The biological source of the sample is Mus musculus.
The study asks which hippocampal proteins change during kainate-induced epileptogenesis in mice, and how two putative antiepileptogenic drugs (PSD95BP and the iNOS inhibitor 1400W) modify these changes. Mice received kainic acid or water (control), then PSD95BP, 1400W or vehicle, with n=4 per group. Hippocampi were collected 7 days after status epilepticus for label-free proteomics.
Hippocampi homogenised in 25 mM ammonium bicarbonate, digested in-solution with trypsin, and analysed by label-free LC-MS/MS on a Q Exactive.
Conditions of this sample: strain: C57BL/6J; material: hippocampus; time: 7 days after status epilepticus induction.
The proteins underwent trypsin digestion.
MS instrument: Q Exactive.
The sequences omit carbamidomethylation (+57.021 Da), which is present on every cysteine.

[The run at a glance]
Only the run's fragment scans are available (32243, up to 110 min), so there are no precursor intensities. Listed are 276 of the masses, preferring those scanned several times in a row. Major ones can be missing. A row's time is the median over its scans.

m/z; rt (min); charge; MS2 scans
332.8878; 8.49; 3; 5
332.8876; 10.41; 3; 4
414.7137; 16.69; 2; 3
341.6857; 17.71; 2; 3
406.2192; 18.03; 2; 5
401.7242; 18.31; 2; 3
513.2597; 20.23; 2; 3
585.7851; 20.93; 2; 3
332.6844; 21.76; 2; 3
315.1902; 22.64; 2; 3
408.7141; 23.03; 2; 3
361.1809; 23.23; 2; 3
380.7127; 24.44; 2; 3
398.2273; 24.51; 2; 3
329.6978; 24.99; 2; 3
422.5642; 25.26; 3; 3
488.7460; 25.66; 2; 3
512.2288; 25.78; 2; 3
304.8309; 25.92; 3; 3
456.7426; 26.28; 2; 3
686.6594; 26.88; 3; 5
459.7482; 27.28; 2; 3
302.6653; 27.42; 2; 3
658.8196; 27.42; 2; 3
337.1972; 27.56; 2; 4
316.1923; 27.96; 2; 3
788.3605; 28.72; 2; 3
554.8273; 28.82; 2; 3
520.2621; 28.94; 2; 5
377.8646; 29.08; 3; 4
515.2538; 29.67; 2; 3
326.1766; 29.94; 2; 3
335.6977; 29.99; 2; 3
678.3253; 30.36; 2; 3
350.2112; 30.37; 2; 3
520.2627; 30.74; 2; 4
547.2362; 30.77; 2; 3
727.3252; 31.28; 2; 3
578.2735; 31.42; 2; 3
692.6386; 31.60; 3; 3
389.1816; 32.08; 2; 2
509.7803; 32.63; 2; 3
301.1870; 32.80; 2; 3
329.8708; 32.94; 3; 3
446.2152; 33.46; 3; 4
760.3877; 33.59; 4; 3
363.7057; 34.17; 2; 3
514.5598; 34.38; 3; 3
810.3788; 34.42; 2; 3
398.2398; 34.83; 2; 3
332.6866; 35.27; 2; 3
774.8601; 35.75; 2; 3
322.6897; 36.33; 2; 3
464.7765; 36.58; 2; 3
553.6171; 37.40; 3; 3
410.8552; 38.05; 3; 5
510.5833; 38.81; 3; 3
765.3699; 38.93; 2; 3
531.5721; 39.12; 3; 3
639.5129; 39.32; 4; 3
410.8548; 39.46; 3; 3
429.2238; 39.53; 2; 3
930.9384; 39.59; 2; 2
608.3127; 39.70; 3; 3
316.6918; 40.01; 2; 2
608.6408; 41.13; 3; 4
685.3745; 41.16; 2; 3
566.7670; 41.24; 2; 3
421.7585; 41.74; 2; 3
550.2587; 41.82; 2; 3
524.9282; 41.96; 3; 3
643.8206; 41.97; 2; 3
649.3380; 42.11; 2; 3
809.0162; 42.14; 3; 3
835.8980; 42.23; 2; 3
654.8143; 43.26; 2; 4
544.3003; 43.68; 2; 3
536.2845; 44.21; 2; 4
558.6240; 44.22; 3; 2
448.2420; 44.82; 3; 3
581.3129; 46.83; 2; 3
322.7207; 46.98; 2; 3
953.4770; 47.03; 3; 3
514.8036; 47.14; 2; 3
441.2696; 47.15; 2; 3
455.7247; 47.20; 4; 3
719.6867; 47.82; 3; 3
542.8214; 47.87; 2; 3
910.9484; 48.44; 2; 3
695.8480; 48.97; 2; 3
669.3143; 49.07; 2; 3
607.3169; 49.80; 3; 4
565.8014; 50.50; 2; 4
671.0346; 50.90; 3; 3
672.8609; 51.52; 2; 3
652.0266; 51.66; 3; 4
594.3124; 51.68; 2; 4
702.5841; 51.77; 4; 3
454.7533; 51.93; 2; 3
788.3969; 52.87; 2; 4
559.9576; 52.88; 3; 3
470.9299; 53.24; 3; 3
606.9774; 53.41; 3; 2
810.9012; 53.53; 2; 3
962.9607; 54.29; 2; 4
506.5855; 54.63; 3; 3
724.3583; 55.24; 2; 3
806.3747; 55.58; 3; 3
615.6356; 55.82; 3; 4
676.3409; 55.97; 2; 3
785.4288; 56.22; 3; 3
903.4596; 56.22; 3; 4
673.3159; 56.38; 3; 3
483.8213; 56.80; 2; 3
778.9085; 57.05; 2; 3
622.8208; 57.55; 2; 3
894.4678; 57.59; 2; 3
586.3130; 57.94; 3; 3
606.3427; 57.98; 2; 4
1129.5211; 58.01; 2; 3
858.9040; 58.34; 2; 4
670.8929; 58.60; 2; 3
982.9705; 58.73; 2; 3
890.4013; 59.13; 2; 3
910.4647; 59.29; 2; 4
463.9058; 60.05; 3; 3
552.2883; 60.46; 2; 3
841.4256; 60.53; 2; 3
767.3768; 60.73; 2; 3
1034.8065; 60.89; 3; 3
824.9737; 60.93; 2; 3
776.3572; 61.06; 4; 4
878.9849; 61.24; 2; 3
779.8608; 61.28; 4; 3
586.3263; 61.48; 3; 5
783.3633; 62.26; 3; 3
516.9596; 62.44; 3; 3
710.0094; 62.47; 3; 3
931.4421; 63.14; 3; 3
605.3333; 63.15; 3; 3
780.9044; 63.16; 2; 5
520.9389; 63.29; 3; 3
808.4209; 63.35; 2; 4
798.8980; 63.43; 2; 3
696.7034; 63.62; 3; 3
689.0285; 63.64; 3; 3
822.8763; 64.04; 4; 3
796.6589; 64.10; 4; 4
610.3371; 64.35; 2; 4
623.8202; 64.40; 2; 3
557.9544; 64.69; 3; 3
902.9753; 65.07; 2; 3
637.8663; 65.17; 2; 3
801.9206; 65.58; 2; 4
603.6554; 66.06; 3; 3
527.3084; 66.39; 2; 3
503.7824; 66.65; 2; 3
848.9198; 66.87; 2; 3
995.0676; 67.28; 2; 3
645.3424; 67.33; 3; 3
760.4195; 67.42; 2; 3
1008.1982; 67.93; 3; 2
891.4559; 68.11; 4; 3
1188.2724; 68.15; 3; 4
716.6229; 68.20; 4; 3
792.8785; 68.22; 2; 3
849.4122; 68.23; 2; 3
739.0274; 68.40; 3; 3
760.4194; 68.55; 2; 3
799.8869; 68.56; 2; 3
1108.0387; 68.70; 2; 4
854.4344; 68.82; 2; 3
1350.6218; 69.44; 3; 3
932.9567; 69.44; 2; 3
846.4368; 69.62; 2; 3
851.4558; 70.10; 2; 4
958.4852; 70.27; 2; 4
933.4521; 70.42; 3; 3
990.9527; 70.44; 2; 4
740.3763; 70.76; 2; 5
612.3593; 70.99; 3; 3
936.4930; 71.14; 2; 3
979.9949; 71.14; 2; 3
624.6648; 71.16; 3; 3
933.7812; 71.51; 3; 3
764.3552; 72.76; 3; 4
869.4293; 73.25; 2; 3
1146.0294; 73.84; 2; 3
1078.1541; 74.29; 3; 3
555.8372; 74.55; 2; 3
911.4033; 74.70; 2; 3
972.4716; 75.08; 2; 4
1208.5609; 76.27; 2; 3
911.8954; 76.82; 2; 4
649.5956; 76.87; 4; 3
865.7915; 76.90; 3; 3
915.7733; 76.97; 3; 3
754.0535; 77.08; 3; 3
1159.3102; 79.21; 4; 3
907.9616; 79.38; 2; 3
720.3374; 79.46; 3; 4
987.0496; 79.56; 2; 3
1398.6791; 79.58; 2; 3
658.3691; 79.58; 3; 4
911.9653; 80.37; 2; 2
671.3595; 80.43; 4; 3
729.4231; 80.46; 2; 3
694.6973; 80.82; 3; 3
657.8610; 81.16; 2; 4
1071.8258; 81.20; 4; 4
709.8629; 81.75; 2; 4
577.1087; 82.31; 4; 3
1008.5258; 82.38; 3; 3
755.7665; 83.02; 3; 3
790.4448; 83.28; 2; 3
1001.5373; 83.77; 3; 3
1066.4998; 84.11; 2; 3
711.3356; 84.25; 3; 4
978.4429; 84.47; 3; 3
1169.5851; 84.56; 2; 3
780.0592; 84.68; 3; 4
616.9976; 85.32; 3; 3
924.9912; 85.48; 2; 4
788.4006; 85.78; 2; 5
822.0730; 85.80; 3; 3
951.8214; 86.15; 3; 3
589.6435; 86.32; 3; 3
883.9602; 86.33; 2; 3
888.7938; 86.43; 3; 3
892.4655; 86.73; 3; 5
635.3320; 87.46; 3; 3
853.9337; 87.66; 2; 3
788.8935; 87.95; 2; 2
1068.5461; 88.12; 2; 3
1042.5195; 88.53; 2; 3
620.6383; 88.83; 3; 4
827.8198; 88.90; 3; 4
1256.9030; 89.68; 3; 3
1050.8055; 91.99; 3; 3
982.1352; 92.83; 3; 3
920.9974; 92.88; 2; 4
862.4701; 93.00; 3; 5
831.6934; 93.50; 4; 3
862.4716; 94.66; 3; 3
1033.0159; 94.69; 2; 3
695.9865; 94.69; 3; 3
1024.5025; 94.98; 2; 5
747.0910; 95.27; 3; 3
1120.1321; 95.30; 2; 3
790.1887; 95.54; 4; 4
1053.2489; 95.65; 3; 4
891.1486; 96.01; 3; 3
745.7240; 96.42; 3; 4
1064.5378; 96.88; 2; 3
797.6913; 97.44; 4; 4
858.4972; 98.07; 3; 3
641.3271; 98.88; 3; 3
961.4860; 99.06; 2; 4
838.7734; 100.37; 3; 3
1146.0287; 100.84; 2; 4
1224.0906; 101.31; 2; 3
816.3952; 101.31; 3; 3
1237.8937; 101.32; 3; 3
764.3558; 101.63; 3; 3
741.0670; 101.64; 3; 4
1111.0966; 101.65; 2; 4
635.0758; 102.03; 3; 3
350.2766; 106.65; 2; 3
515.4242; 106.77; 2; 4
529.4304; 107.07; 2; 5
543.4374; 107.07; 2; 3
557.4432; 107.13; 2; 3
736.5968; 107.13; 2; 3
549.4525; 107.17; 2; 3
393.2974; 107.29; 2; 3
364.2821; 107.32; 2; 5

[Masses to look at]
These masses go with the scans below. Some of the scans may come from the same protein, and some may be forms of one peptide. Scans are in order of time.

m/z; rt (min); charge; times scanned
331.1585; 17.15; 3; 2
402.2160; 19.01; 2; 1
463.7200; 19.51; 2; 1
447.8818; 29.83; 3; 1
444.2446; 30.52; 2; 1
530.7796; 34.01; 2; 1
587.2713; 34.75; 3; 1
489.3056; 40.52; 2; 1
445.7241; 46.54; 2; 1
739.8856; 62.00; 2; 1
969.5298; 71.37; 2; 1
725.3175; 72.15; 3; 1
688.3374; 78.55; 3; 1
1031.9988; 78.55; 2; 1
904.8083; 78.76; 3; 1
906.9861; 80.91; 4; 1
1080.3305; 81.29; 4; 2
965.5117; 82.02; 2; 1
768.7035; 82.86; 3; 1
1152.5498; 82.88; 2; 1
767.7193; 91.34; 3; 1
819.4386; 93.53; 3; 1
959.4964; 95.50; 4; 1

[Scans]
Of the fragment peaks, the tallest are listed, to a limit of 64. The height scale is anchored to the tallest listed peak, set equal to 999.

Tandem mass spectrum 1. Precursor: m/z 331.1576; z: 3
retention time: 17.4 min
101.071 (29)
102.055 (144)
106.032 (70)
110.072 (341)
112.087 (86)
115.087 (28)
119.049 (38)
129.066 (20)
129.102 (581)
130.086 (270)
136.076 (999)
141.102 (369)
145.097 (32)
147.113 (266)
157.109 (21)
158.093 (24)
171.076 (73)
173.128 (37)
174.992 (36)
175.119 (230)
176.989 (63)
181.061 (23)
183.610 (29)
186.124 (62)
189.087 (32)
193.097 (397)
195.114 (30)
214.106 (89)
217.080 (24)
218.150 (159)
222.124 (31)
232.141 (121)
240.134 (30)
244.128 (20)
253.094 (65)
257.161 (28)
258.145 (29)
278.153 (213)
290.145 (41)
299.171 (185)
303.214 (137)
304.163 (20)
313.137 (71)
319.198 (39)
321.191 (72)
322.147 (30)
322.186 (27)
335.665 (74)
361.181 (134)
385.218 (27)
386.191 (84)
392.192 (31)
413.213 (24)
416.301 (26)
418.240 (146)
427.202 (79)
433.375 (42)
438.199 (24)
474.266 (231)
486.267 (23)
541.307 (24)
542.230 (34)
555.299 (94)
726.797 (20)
Matches:
1. GYTDHDRK - 99%
Matched peaks: 147.113 = y1 +K | 303.214 = y2 +R | 418.240 = y3 +D | 555.299 = y4 +H | 278.153 = y4^2 | 335.665 = y5^2 +D | 386.191 = y6^2 +T | 129.102 = y1-H2O | 130.086 = y1-NH3 | 193.097 = a2 | 189.087 = TD-CO internal | 217.080 = TD internal | 253.094 = DH internal | 110.072 = imm H | 112.087 = imm R-NH3 | 136.076 = imm Y

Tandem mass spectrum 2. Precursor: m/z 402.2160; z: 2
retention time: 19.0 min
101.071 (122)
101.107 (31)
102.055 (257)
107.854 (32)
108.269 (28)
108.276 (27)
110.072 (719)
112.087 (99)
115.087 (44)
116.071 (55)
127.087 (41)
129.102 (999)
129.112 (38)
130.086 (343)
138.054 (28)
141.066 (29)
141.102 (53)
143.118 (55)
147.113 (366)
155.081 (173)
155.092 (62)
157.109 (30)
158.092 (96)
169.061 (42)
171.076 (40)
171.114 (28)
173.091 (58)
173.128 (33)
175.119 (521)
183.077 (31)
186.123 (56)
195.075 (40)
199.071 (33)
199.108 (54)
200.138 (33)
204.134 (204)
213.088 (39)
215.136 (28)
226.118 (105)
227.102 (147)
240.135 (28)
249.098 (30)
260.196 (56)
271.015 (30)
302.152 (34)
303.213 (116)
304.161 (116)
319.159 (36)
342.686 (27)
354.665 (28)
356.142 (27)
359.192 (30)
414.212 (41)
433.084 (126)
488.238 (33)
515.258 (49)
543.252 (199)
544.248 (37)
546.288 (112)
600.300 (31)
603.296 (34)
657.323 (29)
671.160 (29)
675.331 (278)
Matches:
1. KGGLEDGK - 98%
Matched peaks: 147.113 = y1 +K | 204.134 = y2 +G | 319.159 = y3 +D | 675.331 = y7 | 186.123 = b2 +KG | 600.300 = b6 | 657.323 = b7 +G | 129.102 = y1-H2O | 130.086 = y1-NH3 | 226.118 = b3-NH3 | 101.107 = a1 | 102.055 = imm E

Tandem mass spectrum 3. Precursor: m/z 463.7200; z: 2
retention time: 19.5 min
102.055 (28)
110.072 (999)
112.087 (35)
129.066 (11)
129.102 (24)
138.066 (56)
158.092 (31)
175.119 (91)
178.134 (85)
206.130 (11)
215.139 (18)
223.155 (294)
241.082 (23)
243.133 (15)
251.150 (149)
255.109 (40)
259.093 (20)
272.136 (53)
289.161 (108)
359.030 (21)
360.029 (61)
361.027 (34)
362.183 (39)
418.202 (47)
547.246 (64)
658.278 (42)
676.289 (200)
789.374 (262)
Matches:
1. HLEEENR - 99%
Matched peaks: 175.119 = y1 +R | 289.161 = y2 +N | 418.202 = y3 +E | 547.246 = y4 +E | 676.289 = y5 +E | 789.374 = y6 +L | 251.150 = b2 +HL | 158.092 = y1-NH3 | 272.136 = y2-NH3 | 658.278 = y5-H2O | 362.183 = b3-H2O | 223.155 = a2 | 215.139 = LE-CO internal | 241.082 = EE-H2O internal | 243.133 = LE internal | 259.093 = EE internal | 102.055 = imm E | 110.072 = imm H | 112.087 = imm R-NH3

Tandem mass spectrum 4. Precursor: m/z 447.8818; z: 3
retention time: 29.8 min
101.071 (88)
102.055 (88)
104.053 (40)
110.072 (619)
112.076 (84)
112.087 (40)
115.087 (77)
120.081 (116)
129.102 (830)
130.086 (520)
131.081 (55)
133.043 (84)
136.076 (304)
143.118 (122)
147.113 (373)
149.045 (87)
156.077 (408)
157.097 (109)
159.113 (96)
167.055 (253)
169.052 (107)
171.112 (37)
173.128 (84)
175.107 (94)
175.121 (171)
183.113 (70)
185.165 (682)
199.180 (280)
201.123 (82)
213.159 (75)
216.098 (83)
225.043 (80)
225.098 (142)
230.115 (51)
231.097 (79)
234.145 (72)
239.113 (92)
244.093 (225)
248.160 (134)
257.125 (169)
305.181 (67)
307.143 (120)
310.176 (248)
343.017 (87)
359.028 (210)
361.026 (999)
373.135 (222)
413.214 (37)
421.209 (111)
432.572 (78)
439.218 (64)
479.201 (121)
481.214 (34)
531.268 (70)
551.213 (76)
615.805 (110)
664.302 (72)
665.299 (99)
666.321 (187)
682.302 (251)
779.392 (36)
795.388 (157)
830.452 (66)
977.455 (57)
Matches: not identified

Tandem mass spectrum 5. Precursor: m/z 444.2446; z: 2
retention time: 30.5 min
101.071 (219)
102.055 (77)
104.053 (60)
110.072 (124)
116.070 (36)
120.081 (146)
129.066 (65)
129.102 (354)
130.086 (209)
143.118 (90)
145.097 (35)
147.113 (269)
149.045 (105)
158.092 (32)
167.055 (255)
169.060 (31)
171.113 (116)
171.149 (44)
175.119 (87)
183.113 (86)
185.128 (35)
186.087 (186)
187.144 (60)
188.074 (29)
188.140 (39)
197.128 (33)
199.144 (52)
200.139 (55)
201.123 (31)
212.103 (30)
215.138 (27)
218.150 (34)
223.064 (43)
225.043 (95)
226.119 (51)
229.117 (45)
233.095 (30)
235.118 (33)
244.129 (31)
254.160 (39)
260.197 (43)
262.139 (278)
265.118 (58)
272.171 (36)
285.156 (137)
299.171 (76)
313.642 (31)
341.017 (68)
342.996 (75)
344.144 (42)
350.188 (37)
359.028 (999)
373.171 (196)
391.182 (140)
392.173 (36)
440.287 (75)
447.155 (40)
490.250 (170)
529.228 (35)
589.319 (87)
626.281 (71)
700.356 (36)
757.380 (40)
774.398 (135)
Matches:
1. LGQVVEDK - 99%
Matched peaks: 147.113 = y1 +K | 262.139 = y2 +D | 391.182 = y3 +E | 490.250 = y4 +V | 589.319 = y5 +V | 774.398 = y7 +GQ | 171.113 = b2 +LG | 299.171 = b3 +Q | 129.102 = y1-H2O | 130.086 = y1-NH3 | 244.129 = y2-H2O | 373.171 = y3-H2O | 700.356 = y6-NH3 | 350.188 = y6-H2O^2 | 143.118 = a2 | 285.156 = GQV internal | 344.144 = VED internal | 101.071 = imm Q | 102.055 = imm E

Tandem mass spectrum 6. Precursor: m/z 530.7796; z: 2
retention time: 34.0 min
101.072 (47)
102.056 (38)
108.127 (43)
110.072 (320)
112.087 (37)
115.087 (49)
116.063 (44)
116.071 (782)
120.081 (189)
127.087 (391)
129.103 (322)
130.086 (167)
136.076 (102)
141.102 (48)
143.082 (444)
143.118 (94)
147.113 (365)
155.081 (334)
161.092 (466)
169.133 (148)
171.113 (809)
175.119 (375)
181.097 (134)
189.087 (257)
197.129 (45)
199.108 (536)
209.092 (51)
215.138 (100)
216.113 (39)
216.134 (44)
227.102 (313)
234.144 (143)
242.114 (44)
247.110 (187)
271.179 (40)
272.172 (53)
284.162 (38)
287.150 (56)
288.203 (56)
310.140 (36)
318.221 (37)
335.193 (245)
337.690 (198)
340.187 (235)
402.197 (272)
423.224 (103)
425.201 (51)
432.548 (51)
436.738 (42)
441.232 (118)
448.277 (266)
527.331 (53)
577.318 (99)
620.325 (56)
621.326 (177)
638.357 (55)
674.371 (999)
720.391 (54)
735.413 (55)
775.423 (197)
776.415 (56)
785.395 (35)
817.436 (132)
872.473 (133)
Matches:
1. STPTPELTSK - 99%
Matched peaks: 147.113 = y1 +K | 234.144 = y2 +S | 335.193 = y3 +T | 448.277 = y4 +L | 577.318 = y5 +E | 674.371 = y6 +P | 337.690 = y6^2 | 775.423 = y7 +T | 872.473 = y8 +P | 436.738 = y8^2 | 189.087 = b2 +ST | 129.103 = y1-H2O | 130.086 = y1-NH3 | 216.134 = y2-H2O | 161.092 = a2 | 340.187 = PEL internal | 425.201 = PTPE internal | 441.232 = TPEL internal | 102.056 = imm E

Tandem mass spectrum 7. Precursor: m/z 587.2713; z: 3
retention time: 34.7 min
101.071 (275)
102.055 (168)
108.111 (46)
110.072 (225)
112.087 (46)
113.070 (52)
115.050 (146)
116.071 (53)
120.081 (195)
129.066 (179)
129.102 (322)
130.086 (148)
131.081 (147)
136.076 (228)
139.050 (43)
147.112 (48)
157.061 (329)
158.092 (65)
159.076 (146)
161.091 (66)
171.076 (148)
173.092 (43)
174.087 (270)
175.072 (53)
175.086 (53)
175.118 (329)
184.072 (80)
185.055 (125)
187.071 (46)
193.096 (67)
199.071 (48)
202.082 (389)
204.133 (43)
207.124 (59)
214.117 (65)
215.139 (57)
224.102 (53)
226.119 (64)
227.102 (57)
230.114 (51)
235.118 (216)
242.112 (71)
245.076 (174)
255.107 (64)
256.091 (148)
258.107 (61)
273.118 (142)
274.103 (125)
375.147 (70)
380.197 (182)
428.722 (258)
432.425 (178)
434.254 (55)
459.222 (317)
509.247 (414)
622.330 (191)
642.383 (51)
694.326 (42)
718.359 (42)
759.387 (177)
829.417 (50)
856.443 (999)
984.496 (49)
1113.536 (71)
Matches:
1. NSATSADEQPHIGNYR - 99%
Matched peaks: 175.118 = y1 +R | 509.247 = y4 +GNY | 622.330 = y5 +I | 759.387 = y6 +H | 380.197 = y6^2 | 856.443 = y7 +P | 428.722 = y7^2 | 984.496 = y8 +Q | 1113.536 = y9 +E | 202.082 = b2 +NS | 273.118 = b3 +A | 158.092 = y1-NH3 | 184.072 = b2-H2O | 185.055 = b2-NH3 | 255.107 = b3-H2O | 256.091 = b3-NH3 | 174.087 = a2 | 131.081 = SA-CO internal | 159.076 = SA internal | 173.092 = AT internal | 187.071 = AD internal | 207.124 = PH-CO internal | 226.119 = QP internal | 230.114 = EQ-CO internal | 235.118 = PH internal | 245.076 = DE internal | 258.107 = EQ internal | 274.103 = SAD internal | 375.147 = TSAD internal | 101.071 = imm Q | 102.055 = imm E | 110.072 = imm H | 112.087 = imm R-NH3 | 136.076 = imm Y

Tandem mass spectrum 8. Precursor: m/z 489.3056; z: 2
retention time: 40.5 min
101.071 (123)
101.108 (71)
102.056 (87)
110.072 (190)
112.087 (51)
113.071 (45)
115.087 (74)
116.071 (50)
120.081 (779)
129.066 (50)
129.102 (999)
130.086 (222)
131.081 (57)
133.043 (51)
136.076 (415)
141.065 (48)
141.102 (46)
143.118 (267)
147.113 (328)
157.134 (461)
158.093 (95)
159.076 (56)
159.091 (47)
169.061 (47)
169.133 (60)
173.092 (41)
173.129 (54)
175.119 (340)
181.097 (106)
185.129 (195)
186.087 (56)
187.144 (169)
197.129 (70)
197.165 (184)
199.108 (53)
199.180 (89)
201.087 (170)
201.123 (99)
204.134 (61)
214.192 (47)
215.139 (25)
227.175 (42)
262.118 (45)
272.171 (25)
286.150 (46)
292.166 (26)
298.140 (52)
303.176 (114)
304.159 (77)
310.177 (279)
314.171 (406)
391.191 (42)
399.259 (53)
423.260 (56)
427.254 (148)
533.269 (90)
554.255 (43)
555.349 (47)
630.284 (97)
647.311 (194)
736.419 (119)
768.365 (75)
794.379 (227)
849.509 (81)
Matches:
1. KIAELIYK - 99%
Matched peaks: 147.113 = y1 +K | 310.177 = y2 +Y | 423.260 = y3 +I | 736.419 = y6 +AEL | 849.509 = y7 +I | 555.349 = b5 | 129.102 = y1-H2O | 130.086 = y1-NH3 | 292.166 = y2-H2O | 101.108 = a1 | 214.192 = a2 | 102.056 = imm E | 136.076 = imm Y

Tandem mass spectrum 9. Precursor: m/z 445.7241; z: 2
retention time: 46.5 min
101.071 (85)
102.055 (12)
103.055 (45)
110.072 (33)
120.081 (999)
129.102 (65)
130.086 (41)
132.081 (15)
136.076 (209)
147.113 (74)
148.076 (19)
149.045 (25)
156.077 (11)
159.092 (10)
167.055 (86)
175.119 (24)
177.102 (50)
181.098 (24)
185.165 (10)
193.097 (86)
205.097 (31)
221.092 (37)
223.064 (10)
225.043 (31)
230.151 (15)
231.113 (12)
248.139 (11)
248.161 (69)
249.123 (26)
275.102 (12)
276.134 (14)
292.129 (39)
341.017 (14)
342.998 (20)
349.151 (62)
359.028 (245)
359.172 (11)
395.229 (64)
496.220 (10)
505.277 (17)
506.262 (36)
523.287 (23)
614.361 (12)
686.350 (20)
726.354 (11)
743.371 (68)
Matches:
1. FGYQFTK - 99%
Matched peaks: 147.113 = y1 +K | 248.161 = y2 +T | 395.229 = y3 +F | 523.287 = y4 +Q | 686.350 = y5 +Y | 743.371 = y6 +G | 205.097 = b2 +FG | 496.220 = b4 +YQ | 129.102 = y1-H2O | 130.086 = y1-NH3 | 230.151 = y2-H2O | 505.277 = y4-H2O | 506.262 = y4-NH3 | 177.102 = a2 | 193.097 = GY-CO internal | 221.092 = GY internal | 231.113 = FT-H2O internal | 248.139 = QF-CO internal | 249.123 = FT internal | 276.134 = QF internal | 292.129 = YQ internal | 349.151 = GYQ internal | 101.071 = imm Q | 120.081 = imm F | 136.076 = imm Y

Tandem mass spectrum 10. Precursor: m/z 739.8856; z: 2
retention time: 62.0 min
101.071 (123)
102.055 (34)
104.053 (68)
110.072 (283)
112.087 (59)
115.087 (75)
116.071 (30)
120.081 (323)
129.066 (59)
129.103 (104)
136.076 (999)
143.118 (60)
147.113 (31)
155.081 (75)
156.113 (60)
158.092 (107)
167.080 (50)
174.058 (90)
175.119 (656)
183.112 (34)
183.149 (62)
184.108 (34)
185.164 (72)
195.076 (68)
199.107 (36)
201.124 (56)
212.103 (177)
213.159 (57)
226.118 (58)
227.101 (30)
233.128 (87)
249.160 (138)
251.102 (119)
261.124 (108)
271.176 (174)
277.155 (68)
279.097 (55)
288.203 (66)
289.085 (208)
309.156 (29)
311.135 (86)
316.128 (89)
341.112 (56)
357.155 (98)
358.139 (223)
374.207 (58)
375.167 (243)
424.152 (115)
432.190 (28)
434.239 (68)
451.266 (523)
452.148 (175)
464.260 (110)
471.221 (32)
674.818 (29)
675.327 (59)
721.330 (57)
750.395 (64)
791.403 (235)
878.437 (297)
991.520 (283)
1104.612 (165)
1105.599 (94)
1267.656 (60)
Matches:
1. NPYLLSPTEAFAR - 99%
Matched peaks: 175.119 = y1 +R | 464.260 = y4 +AFA | 791.403 = y7 +PTE | 878.437 = y8 +S | 991.520 = y9 +L | 1104.612 = y10 +L | 1267.656 = y11 +Y | 212.103 = b2 +NP | 375.167 = b3 +Y | 158.092 = y1-NH3 | 195.076 = b2-NH3 | 357.155 = b3-H2O | 358.139 = b3-NH3 | 471.221 = b4-NH3 | 184.108 = a2 | 183.112 = LS-H2O internal | 199.107 = PT internal | 201.124 = LS internal | 233.128 = PY-CO internal | 249.160 = YL-CO internal | 261.124 = PY internal | 277.155 = YL internal | 374.207 = PYL internal | 102.055 = imm E | 112.087 = imm R-NH3 | 120.081 = imm F | 136.076 = imm Y

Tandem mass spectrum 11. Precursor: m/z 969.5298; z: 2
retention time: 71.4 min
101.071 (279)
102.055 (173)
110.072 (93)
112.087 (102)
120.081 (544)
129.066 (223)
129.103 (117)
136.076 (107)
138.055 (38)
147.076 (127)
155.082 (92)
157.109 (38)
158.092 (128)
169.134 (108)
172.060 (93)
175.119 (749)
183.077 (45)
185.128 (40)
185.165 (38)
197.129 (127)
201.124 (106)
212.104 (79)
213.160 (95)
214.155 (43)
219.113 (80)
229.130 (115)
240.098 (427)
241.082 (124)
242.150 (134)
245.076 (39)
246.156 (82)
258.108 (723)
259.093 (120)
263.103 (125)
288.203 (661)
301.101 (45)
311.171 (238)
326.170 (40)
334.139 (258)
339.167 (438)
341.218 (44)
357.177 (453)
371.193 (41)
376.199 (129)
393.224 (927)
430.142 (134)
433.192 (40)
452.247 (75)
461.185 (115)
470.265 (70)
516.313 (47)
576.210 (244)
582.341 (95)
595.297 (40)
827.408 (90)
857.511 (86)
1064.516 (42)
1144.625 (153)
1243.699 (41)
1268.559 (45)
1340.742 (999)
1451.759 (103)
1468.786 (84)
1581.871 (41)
Matches:
1. EQVLQPVSAEVLELDIR - 99%
Matched peaks: 175.119 = y1 +R | 288.203 = y2 +I | 516.313 = y4 +LD | 857.511 = y7 +VLE | 1144.625 = y10 +SAE | 1243.699 = y11 +V | 1340.742 = y12 +P | 1468.786 = y13 +Q | 1581.871 = y14 +L | 258.108 = b2 +EQ | 357.177 = b3 +V | 470.265 = b4 +L | 157.109 = y1-H2O | 158.092 = y1-NH3 | 1451.759 = y13-NH3 | 240.098 = b2-H2O | 241.082 = b2-NH3 | 339.167 = b3-H2O | 452.247 = b4-H2O | 1064.516 = b10-NH3 | 102.055 = a1 | 169.134 = PV-CO internal | 185.165 = VL-CO internal | 197.129 = PV internal | 213.160 = VL internal | 214.155 = LQ-CO internal | 242.150 = LQ internal | 341.218 = QVL internal | 101.071 = imm Q | 112.087 = imm R-NH3

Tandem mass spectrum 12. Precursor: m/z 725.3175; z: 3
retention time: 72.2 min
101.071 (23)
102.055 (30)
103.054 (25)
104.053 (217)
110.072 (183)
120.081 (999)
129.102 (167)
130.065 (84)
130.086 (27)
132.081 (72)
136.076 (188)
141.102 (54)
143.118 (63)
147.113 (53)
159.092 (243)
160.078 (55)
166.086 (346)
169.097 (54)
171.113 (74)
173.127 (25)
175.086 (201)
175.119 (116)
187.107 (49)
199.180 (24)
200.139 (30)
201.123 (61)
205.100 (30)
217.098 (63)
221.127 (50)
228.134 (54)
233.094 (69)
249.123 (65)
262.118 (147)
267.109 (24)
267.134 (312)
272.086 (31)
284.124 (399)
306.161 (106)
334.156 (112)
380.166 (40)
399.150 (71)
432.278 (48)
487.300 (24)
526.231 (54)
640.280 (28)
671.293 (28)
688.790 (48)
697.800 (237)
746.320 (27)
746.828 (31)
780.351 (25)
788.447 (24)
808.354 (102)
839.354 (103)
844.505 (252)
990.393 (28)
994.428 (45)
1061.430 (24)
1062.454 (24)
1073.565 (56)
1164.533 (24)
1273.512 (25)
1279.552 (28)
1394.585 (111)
Matches:
1. FWAHEHWGLDDPADVMTF - 99%
Matched peaks: 166.086 = y1 +F | 267.134 = y2 +T | 780.351 = y7 | 334.156 = b2 +FW | 671.293 = b5 +AHE | 808.354 = b6 +H | 994.428 = b7 +W | 526.231 = b8^2 +G | 1164.533 = b9 +L | 1279.552 = b10 +D | 640.280 = b10^2 | 1394.585 = b11 +D | 697.800 = b11^2 | 746.320 = b12^2 +P | 839.354 = b14^2 +AD | 249.123 = y2-H2O | 380.166 = y3-H2O | 688.790 = b11-H2O^2 | 306.161 = a2 | 141.102 = PA-CO internal | 143.118 = GL-CO internal | 169.097 = PA internal | 171.113 = GL internal | 205.100 = MT-CO internal | 233.094 = MT internal | 267.109 = HE internal | 284.124 = DPA internal | 399.150 = DDPA internal | 102.055 = imm E | 104.053 = imm M | 110.072 = imm H | 120.081 = imm F | 159.092 = imm W | 746.828 = b12^2 13C

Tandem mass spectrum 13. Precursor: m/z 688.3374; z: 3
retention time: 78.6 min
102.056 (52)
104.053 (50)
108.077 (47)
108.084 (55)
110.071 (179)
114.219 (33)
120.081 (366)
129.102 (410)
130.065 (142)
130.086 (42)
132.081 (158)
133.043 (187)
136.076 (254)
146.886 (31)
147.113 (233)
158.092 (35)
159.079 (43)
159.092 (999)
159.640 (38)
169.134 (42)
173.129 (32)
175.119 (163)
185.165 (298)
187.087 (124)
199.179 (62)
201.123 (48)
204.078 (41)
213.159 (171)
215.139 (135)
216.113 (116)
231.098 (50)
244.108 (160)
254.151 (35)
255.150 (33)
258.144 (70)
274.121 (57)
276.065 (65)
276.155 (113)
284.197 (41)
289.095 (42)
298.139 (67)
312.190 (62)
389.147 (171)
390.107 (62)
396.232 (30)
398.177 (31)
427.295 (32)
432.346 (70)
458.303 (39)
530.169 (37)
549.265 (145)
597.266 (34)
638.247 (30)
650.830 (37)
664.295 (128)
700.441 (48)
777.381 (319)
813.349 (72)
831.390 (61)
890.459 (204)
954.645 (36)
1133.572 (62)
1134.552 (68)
Matches:
1. VLACGGDGTVGWILDCIEK - 99%
Matched peaks: 147.113 = y1 +K | 276.155 = y2 +E | 549.265 = y4 +CI | 664.295 = y5 +D | 777.381 = y6 +L | 890.459 = y7 +I | 1133.572 = y9 +GW | 213.159 = b2 +VL | 284.197 = b3 +A | 129.102 = y1-H2O | 130.086 = y1-NH3 | 258.144 = y2-H2O | 813.349 = b9-H2O | 185.165 = a2 | 173.129 = TV-CO internal | 201.123 = TV internal | 216.113 = GW-CO internal | 244.108 = GW internal | 274.121 = CI internal | 276.065 = DC internal | 289.095 = ACG internal | 389.147 = LDC internal | 390.107 = CGGD internal | 102.056 = imm E | 133.043 = imm C(cam) | 159.092 = imm W

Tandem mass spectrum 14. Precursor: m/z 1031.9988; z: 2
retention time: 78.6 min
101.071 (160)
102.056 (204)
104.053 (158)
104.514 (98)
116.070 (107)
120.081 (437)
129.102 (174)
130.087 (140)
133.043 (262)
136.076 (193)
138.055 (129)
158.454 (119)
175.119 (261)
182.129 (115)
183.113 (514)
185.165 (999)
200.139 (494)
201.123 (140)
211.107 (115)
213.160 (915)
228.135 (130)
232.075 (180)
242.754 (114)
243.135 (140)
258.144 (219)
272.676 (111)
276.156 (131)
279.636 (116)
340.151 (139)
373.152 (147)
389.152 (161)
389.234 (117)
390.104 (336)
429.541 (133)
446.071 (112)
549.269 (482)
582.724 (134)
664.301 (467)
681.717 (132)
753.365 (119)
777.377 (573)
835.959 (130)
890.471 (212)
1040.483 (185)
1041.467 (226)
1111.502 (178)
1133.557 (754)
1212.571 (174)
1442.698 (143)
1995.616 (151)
Same neutral mass as scan 13, in a different charge state and at about the same time. The peaks in common include that scan's b2, y2, y4, y5, y6, y7 and y9.
Matches:
1. VLACGGDGTVGWILDCIEK - 99%
Matched peaks: 276.156 = y2 +EK | 389.234 = y3 +I | 549.269 = y4 +C | 664.301 = y5 +D | 777.377 = y6 +L | 890.471 = y7 +I | 1133.557 = y9 +GW | 753.365 = y13^2 | 213.160 = b2 +VL | 129.102 = y1-H2O | 130.087 = y1-NH3 | 258.144 = y2-H2O | 185.165 = a2 | 183.113 = TV-H2O internal | 201.123 = TV internal | 232.075 = AC internal | 243.135 = IE internal | 390.104 = CGGD internal | 102.056 = imm E | 133.043 = imm C(cam)

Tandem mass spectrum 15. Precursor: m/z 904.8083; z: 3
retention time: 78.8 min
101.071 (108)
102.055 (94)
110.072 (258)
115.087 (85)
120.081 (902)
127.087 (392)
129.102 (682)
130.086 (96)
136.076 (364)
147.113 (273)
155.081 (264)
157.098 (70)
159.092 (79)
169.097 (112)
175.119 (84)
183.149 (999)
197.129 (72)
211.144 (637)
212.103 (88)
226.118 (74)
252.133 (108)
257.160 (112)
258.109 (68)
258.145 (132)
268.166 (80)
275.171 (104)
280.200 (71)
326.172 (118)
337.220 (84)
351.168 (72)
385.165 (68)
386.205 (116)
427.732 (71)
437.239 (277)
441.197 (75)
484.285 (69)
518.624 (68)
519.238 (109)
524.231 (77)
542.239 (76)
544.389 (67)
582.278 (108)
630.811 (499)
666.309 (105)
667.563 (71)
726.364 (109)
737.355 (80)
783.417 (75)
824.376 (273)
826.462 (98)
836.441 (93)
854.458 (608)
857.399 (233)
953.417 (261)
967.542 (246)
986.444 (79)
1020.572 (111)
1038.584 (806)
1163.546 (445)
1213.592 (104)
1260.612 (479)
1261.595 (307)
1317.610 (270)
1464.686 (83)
Matches:
1. KPLDDTLALAPLFGPPLESAFDEQK - 99%
Matched peaks: 147.113 = y1 +K | 275.171 = y2 +Q | 519.238 = y4 +DE | 666.309 = y5 +F | 737.355 = y6 +A | 824.376 = y7 +S | 953.417 = y8 +E | 1163.546 = y10 +PL | 582.278 = y10^2 | 1260.612 = y11 +P | 630.811 = y11^2 | 1317.610 = y12 +G | 1464.686 = y13 +F | 783.417 = b7 | 854.458 = b8 +A | 427.732 = b8^2 | 967.542 = b9 +L | 484.285 = b9^2 | 1038.584 = b10 +A | 129.102 = y1-H2O | 130.086 = y1-NH3 | 257.160 = y2-H2O | 258.145 = y2-NH3 | 386.205 = y3-H2O | 437.239 = b4-NH3 | 836.441 = b8-H2O | 1020.572 = b10-H2O | 826.462 = a8 | 127.087 = GP-CO internal | 155.081 = GP internal | 169.097 = AP internal | 183.149 = PL-CO internal | 211.144 = PL internal | 252.133 = GPP internal | 258.109 = EQ internal | 326.172 = PLD internal | 441.197 = PLDD internal | 101.071 = imm Q | 102.055 = imm E | 120.081 = imm F

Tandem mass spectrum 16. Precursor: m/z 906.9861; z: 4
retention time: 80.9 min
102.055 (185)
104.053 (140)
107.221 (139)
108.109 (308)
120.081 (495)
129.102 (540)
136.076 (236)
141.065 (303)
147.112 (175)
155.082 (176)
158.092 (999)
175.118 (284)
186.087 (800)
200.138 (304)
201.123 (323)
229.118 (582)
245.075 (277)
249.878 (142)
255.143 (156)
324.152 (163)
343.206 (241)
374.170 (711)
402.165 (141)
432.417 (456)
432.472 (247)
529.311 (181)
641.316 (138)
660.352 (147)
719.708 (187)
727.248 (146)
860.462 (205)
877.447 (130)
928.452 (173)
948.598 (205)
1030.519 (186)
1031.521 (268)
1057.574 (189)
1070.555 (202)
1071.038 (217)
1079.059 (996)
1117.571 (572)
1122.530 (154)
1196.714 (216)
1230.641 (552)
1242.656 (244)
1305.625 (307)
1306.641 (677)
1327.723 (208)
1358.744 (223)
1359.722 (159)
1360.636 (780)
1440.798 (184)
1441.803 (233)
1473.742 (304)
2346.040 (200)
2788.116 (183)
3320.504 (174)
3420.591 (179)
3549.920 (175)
Matches:
1. NASTFINRPALGILPPENFVDKLQESLMSVAPR - 90%
Matched peaks: 175.118 = y1 +R | 343.206 = y3 +AP | 529.311 = y5 +SV | 660.352 = y6 +M | 860.462 = y8 +SL | 1117.571 = y10 +QE | 1230.641 = y11 +L | 1358.744 = y12 +K | 1030.519 = y18^2 | 1079.059 = y19^2 +P | 719.708 = y19^3 | 186.087 = b2 +NA | 374.170 = b4 +ST | 1242.656 = b12 | 255.143 = y2-NH3 | 1070.555 = y19-NH3^2 | 158.092 = a2 | 201.123 = SL internal | 324.152 = PPE internal | 102.055 = imm E | 104.053 = imm M | 120.081 = imm F

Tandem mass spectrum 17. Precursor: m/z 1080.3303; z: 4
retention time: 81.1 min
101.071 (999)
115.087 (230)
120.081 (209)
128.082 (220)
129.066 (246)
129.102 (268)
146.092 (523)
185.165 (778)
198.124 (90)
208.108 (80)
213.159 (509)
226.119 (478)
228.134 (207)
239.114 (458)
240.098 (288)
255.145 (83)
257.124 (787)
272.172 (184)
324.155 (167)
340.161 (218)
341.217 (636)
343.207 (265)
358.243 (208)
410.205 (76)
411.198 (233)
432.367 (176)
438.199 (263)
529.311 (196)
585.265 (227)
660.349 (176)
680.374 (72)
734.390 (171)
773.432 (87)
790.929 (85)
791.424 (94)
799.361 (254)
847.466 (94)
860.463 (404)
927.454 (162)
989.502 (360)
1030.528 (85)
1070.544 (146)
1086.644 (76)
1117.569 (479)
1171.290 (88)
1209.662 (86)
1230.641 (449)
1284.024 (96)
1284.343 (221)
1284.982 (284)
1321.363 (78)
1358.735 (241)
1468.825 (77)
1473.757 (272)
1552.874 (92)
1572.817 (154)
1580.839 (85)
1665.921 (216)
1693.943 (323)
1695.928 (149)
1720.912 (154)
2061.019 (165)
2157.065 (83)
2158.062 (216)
Compared with scan 16, the neutral mass is about 693.38 Da heavier. The peaks in common include that scan's y3, y5, y6, y8, y10, y11, y12 and y18^2.
Matches:
1. LVQQPQNASTFINRPALGILPPENFVDKLQESLMSVAPR - 90%
Matched peaks: 272.172 = y2 +PR | 343.207 = y3 +A | 529.311 = y5 +SV | 660.349 = y6 +M | 773.432 = y7 +L | 860.463 = y8 +S | 989.502 = y9 +E | 1117.569 = y10 +Q | 1230.641 = y11 +L | 1358.735 = y12 +K | 1473.757 = y13 +D | 1572.817 = y14 +V | 1030.528 = y18^2 | 2157.065 = y19 +P | 1552.874 = y28^2 | 1284.024 = y35^3 | 213.159 = b2 +LV | 341.217 = b3 +Q | 255.145 = y2-NH3 | 1070.544 = y19-NH3^2 | 1580.839 = b14-NH3 | 1720.912 = b31-H2O^2 | 185.165 = a2 | 324.155 = PPE internal | 340.161 = PQN internal | 411.198 = PQNA internal | 438.199 = PPEN internal | 585.265 = PPENF internal | 101.071 = imm Q | 120.081 = imm F

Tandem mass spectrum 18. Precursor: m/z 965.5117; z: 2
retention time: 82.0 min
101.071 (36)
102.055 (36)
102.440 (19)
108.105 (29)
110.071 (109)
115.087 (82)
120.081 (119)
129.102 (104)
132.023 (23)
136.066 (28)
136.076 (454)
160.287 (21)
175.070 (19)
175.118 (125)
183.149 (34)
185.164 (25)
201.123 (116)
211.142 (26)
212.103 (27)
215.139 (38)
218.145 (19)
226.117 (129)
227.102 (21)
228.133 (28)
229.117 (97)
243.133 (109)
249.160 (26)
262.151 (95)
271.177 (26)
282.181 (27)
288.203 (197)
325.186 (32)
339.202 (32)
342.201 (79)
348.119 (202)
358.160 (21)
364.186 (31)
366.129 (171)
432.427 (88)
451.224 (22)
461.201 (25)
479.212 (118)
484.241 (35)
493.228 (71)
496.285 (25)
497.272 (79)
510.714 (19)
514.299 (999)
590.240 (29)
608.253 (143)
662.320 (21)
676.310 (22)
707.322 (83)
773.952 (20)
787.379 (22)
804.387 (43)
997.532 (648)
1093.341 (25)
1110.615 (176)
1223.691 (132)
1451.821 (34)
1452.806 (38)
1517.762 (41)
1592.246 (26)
Matches:
1. DSYIEVLLPLGTDPELR - 99%
Matched peaks: 175.118 = y1 +R | 288.203 = y2 +L | 514.299 = y4 +PE | 997.532 = y9 | 1110.615 = y10 +L | 1223.691 = y11 +L | 1451.821 = y13 +EV | 366.129 = b3 +DSY | 479.212 = b4 +I | 608.253 = b5 +E | 707.322 = b6 +V | 271.177 = y2-NH3 | 496.285 = y4-H2O | 497.272 = y4-NH3 | 773.952 = y14-H2O^2 | 348.119 = b3-H2O | 461.201 = b4-H2O | 590.240 = b5-H2O | 175.070 = a2 | 183.149 = LP-CO internal | 201.123 = EV-CO internal | 211.142 = LP internal | 215.139 = IE-CO internal | 227.102 = PE internal | 229.117 = EV internal | 243.133 = IE internal | 342.201 = IEV internal | 364.186 = SYI internal | 484.241 = PLGTD internal | 493.228 = SYIE internal | 102.055 = imm E | 136.076 = imm Y

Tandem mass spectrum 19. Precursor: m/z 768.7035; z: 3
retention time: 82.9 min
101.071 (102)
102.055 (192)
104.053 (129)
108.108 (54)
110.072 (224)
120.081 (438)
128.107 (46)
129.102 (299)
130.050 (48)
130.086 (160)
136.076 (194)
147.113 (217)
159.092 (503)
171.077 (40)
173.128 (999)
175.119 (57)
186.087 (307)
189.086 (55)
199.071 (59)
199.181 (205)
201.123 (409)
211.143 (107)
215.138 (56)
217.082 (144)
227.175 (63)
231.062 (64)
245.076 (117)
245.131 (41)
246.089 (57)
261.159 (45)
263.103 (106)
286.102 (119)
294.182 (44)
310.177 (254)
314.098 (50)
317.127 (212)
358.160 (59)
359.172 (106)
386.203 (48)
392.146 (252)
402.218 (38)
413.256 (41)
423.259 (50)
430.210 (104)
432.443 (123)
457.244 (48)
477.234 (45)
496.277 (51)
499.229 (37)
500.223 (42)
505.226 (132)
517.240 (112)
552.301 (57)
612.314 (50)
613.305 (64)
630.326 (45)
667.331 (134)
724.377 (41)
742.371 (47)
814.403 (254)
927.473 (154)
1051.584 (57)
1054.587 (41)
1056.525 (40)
Matches:
1. TVANMLIDDTSSEIFDELYK - 99%
Matched peaks: 147.113 = y1 +K | 310.177 = y2 +Y | 423.259 = y3 +L | 552.301 = y4 +E | 667.331 = y5 +D | 814.403 = y6 +F | 927.473 = y7 +I | 1056.525 = y8 +E | 201.123 = b2 +TV | 386.203 = b4 +AN | 517.240 = b5 +M | 630.326 = b6 +L | 129.102 = y1-H2O | 130.086 = y1-NH3 | 499.229 = b5-H2O | 500.223 = b5-NH3 | 612.314 = b6-H2O | 613.305 = b6-NH3 | 173.128 = a2 | 171.077 = TS-H2O internal | 186.087 = AN internal | 189.086 = TS internal | 199.071 = DT-H2O internal | 199.181 = LI-CO internal | 217.082 = DT internal | 227.175 = LI internal | 231.062 = DD internal | 245.076 = DE internal | 245.131 = ML internal | 246.089 = NM internal | 261.159 = IF internal | 263.103 = FD internal | 317.127 = ANM internal | 358.160 = DEL internal | 359.172 = NML internal | 392.146 = FDE internal | 430.210 = ANML internal | 477.234 = SEIF internal | 505.226 = EIFD internal | 102.055 = imm E | 104.053 = imm M | 120.081 = imm F | 136.076 = imm Y

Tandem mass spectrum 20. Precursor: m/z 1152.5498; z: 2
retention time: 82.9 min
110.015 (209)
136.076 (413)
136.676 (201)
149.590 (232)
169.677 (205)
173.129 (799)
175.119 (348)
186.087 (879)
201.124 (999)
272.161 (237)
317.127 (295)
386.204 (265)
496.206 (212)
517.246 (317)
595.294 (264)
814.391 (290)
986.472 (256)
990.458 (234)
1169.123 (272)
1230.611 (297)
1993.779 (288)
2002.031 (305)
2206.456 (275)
The same neutral mass as scan 19, in a different charge state and at about the same time. Recurring here: that scan's b2, b4, b5 and y6.
Matches:
1. TVANMLIDDTSSEIFDELYK - 90%
Matched peaks: 814.391 = y6 | 201.124 = b2 +TV | 272.161 = b3 +A | 386.204 = b4 +N | 517.246 = b5 +M | 173.129 = a2 | 186.087 = AN internal | 317.127 = ANM internal | 136.076 = imm Y

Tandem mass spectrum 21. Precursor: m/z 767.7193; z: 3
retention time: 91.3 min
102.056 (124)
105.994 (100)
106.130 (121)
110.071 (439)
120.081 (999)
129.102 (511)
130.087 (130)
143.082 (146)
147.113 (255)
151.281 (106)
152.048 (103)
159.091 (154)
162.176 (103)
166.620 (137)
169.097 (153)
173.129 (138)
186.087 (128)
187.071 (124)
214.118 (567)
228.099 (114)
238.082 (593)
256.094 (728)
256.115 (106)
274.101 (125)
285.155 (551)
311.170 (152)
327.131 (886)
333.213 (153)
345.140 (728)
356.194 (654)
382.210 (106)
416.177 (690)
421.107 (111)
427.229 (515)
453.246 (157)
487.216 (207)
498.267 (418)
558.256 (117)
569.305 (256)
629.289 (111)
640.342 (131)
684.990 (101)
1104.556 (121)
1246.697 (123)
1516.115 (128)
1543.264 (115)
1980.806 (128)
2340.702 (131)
Matches:
1. (+42.01)-GSSAAAAAAAAAAAAAADSAQWLSVK - 90%
Matched peaks: 147.113 = y1 +K | 333.213 = y3 +SV | 187.071 = b2 +(+42.01)-GS | 274.101 = b3 +S | 345.140 = b4 +A | 416.177 = b5 +A | 487.216 = b6 +A | 558.256 = b7 +A | 629.289 = b8 +A | 129.102 = y1-H2O | 130.087 = y1-NH3 | 256.094 = b3-H2O | 327.131 = b4-H2O | 214.118 = AAA internal | 285.155 = AAAA internal | 159.091 = imm W

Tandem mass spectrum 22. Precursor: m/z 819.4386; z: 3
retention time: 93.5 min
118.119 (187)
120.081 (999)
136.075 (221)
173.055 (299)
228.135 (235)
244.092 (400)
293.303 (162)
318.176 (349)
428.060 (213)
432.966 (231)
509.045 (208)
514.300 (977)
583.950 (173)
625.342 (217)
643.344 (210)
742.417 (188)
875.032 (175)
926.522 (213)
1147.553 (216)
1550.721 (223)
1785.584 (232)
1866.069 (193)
Matches:
1. DGAVSLVINLGSGAFEAIVEPVNGK - 90%
Matched peaks: 318.176 = y3 +NGK | 514.300 = y5 +PV | 643.344 = y6 +E | 742.417 = y7 +V | 926.522 = y9 +AI | 173.055 = b2 +DG | 244.092 = b3 +A | 625.342 = y6-H2O | 228.135 = IN internal | 120.081 = imm F

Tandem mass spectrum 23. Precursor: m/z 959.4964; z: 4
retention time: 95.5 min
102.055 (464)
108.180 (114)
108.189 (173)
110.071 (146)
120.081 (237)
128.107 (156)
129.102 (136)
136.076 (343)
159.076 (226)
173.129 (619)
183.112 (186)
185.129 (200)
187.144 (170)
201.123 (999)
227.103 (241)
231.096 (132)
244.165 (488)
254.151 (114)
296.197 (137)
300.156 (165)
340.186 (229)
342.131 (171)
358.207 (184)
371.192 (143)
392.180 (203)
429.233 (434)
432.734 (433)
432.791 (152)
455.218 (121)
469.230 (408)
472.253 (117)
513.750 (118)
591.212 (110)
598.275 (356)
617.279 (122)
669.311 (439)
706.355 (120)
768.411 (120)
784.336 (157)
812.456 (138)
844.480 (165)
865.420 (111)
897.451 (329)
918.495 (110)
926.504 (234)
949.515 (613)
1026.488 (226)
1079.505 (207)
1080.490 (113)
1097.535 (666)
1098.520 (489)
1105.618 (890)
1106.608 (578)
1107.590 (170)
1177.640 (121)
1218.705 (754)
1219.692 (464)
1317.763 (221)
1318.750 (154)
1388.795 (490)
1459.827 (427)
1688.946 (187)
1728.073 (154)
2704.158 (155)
Matches:
1. VTLDPELEEALASASDTELYDLAAVLGVHNLLNNPK - 90%
Matched peaks: 244.165 = y2 +PK | 358.207 = y3 +N | 472.253 = y4 +N | 812.456 = y7 +NLL | 949.515 = y8 +H | 1105.618 = y10 +GV | 1218.705 = y11 +L | 1317.763 = y12 +V | 1388.795 = y13 +A | 1459.827 = y14 +A | 844.480 = y16^2 +DL | 201.123 = b2 +VT | 429.233 = b4 +LD | 768.411 = b7 +PEL | 897.451 = b8 +E | 1026.488 = b9 +E | 1097.535 = b10 +A | 129.102 = y1-H2O | 455.218 = y4-NH3 | 183.112 = b2-H2O | 296.197 = b3-H2O | 1079.505 = b10-H2O | 173.129 = a2 | 159.076 = AS internal | 185.129 = AL internal | 227.103 = PE internal | 231.096 = TE internal | 300.156 = DLA internal | 340.186 = PEL internal | 342.131 = DPE internal | 371.192 = DLAA internal | 392.180 = LYD internal | 469.230 = PELE internal | 669.311 = PELEEA internal | 102.055 = imm E | 110.071 = imm H | 136.076 = imm Y

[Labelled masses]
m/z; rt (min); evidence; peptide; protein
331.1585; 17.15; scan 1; GYTDHDRK; Pde2a
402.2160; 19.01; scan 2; KGGLEDGK; Dlgap4
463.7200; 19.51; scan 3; HLEEENR; Auh
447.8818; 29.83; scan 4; unknown; -
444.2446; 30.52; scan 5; LGQVVEDK; Pde2a
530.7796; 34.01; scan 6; STPTPELTSK; Sgip1
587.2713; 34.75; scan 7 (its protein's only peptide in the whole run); NSATSADEQPHIGNYR; Mark2 (rests on one peptide)
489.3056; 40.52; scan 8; KIAELIYK; Pde2a
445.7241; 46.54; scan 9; FGYQFTK; Tmod2
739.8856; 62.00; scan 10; NPYLLSPTEAFAR; Dlgap4
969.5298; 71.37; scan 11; EQVLQPVSAEVLELDIR; Gnl1
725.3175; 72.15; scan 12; FWAHEHWGLDDPADVMTF; Abat
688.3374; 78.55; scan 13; VLACGGDGTVGWILDCIEK; Dgkb
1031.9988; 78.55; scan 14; VLACGGDGTVGWILDCIEK; Dgkb
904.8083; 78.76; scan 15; KPLDDTLALAPLFGPPLESAFDEQK; Sgip1
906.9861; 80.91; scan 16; NASTFINRPALGILPPENFVDKLQESLMSVAPR; Abat
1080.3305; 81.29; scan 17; LVQQPQNASTFINRPALGILPPENFVDKLQESLMSVAPR; Abat
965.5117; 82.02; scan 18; DSYIEVLLPLGTDPELR; Acot9 (or a close relative)
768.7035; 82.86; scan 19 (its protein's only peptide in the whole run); TVANMLIDDTSSEIFDELYK; Tnfaip8l3 (rests on one peptide)
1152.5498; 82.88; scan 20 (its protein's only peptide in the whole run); TVANMLIDDTSSEIFDELYK; Tnfaip8l3 (rests on one peptide)
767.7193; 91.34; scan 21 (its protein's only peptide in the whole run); (+42.01)-GSSAAAAAAAAAAAAAADSAQWLSVK; Hectd4 (rests on one peptide)
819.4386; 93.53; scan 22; DGAVSLVINLGSGAFEAIVEPVNGK; Nrxn3
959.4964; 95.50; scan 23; VTLDPELEEALASASDTELYDLAAVLGVHNLLNNPK; Tmod2

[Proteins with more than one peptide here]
- Scans 1, 5 and 8: 3 peptides of cGMP-dependent 3',5'-cyclic phosphodiesterase (Pde2a, Q922S4). These scans cover residues 216-223, 291-298 and 820-827 of its 939 residues.
- Scans 2 and 10: 2 peptides of Disks large-associated protein 4 (Dlgap4, B1AZP2). These scans cover residues 30-42 and 171-178 of its 992 residues.
- Scans 6 and 15: 2 peptides of SH3-containing GRB2-like protein 3-interacting protein 1 (Sgip1, Q8VD37). These scans cover residues 179-213 of its 806 residues.
- Scans 9 and 23: 2 peptides of Tropomodulin-2 (Tmod2, Q9JKK7). These scans cover residues 113-148 and 317-323 of its 351 residues.
- Scans 12, 16 and 17: 3 peptides of 4-aminobutyrate aminotransferase, mitochondrial (Abat, P61922). These scans cover residues 115-153 and 338-355 of its 500 residues.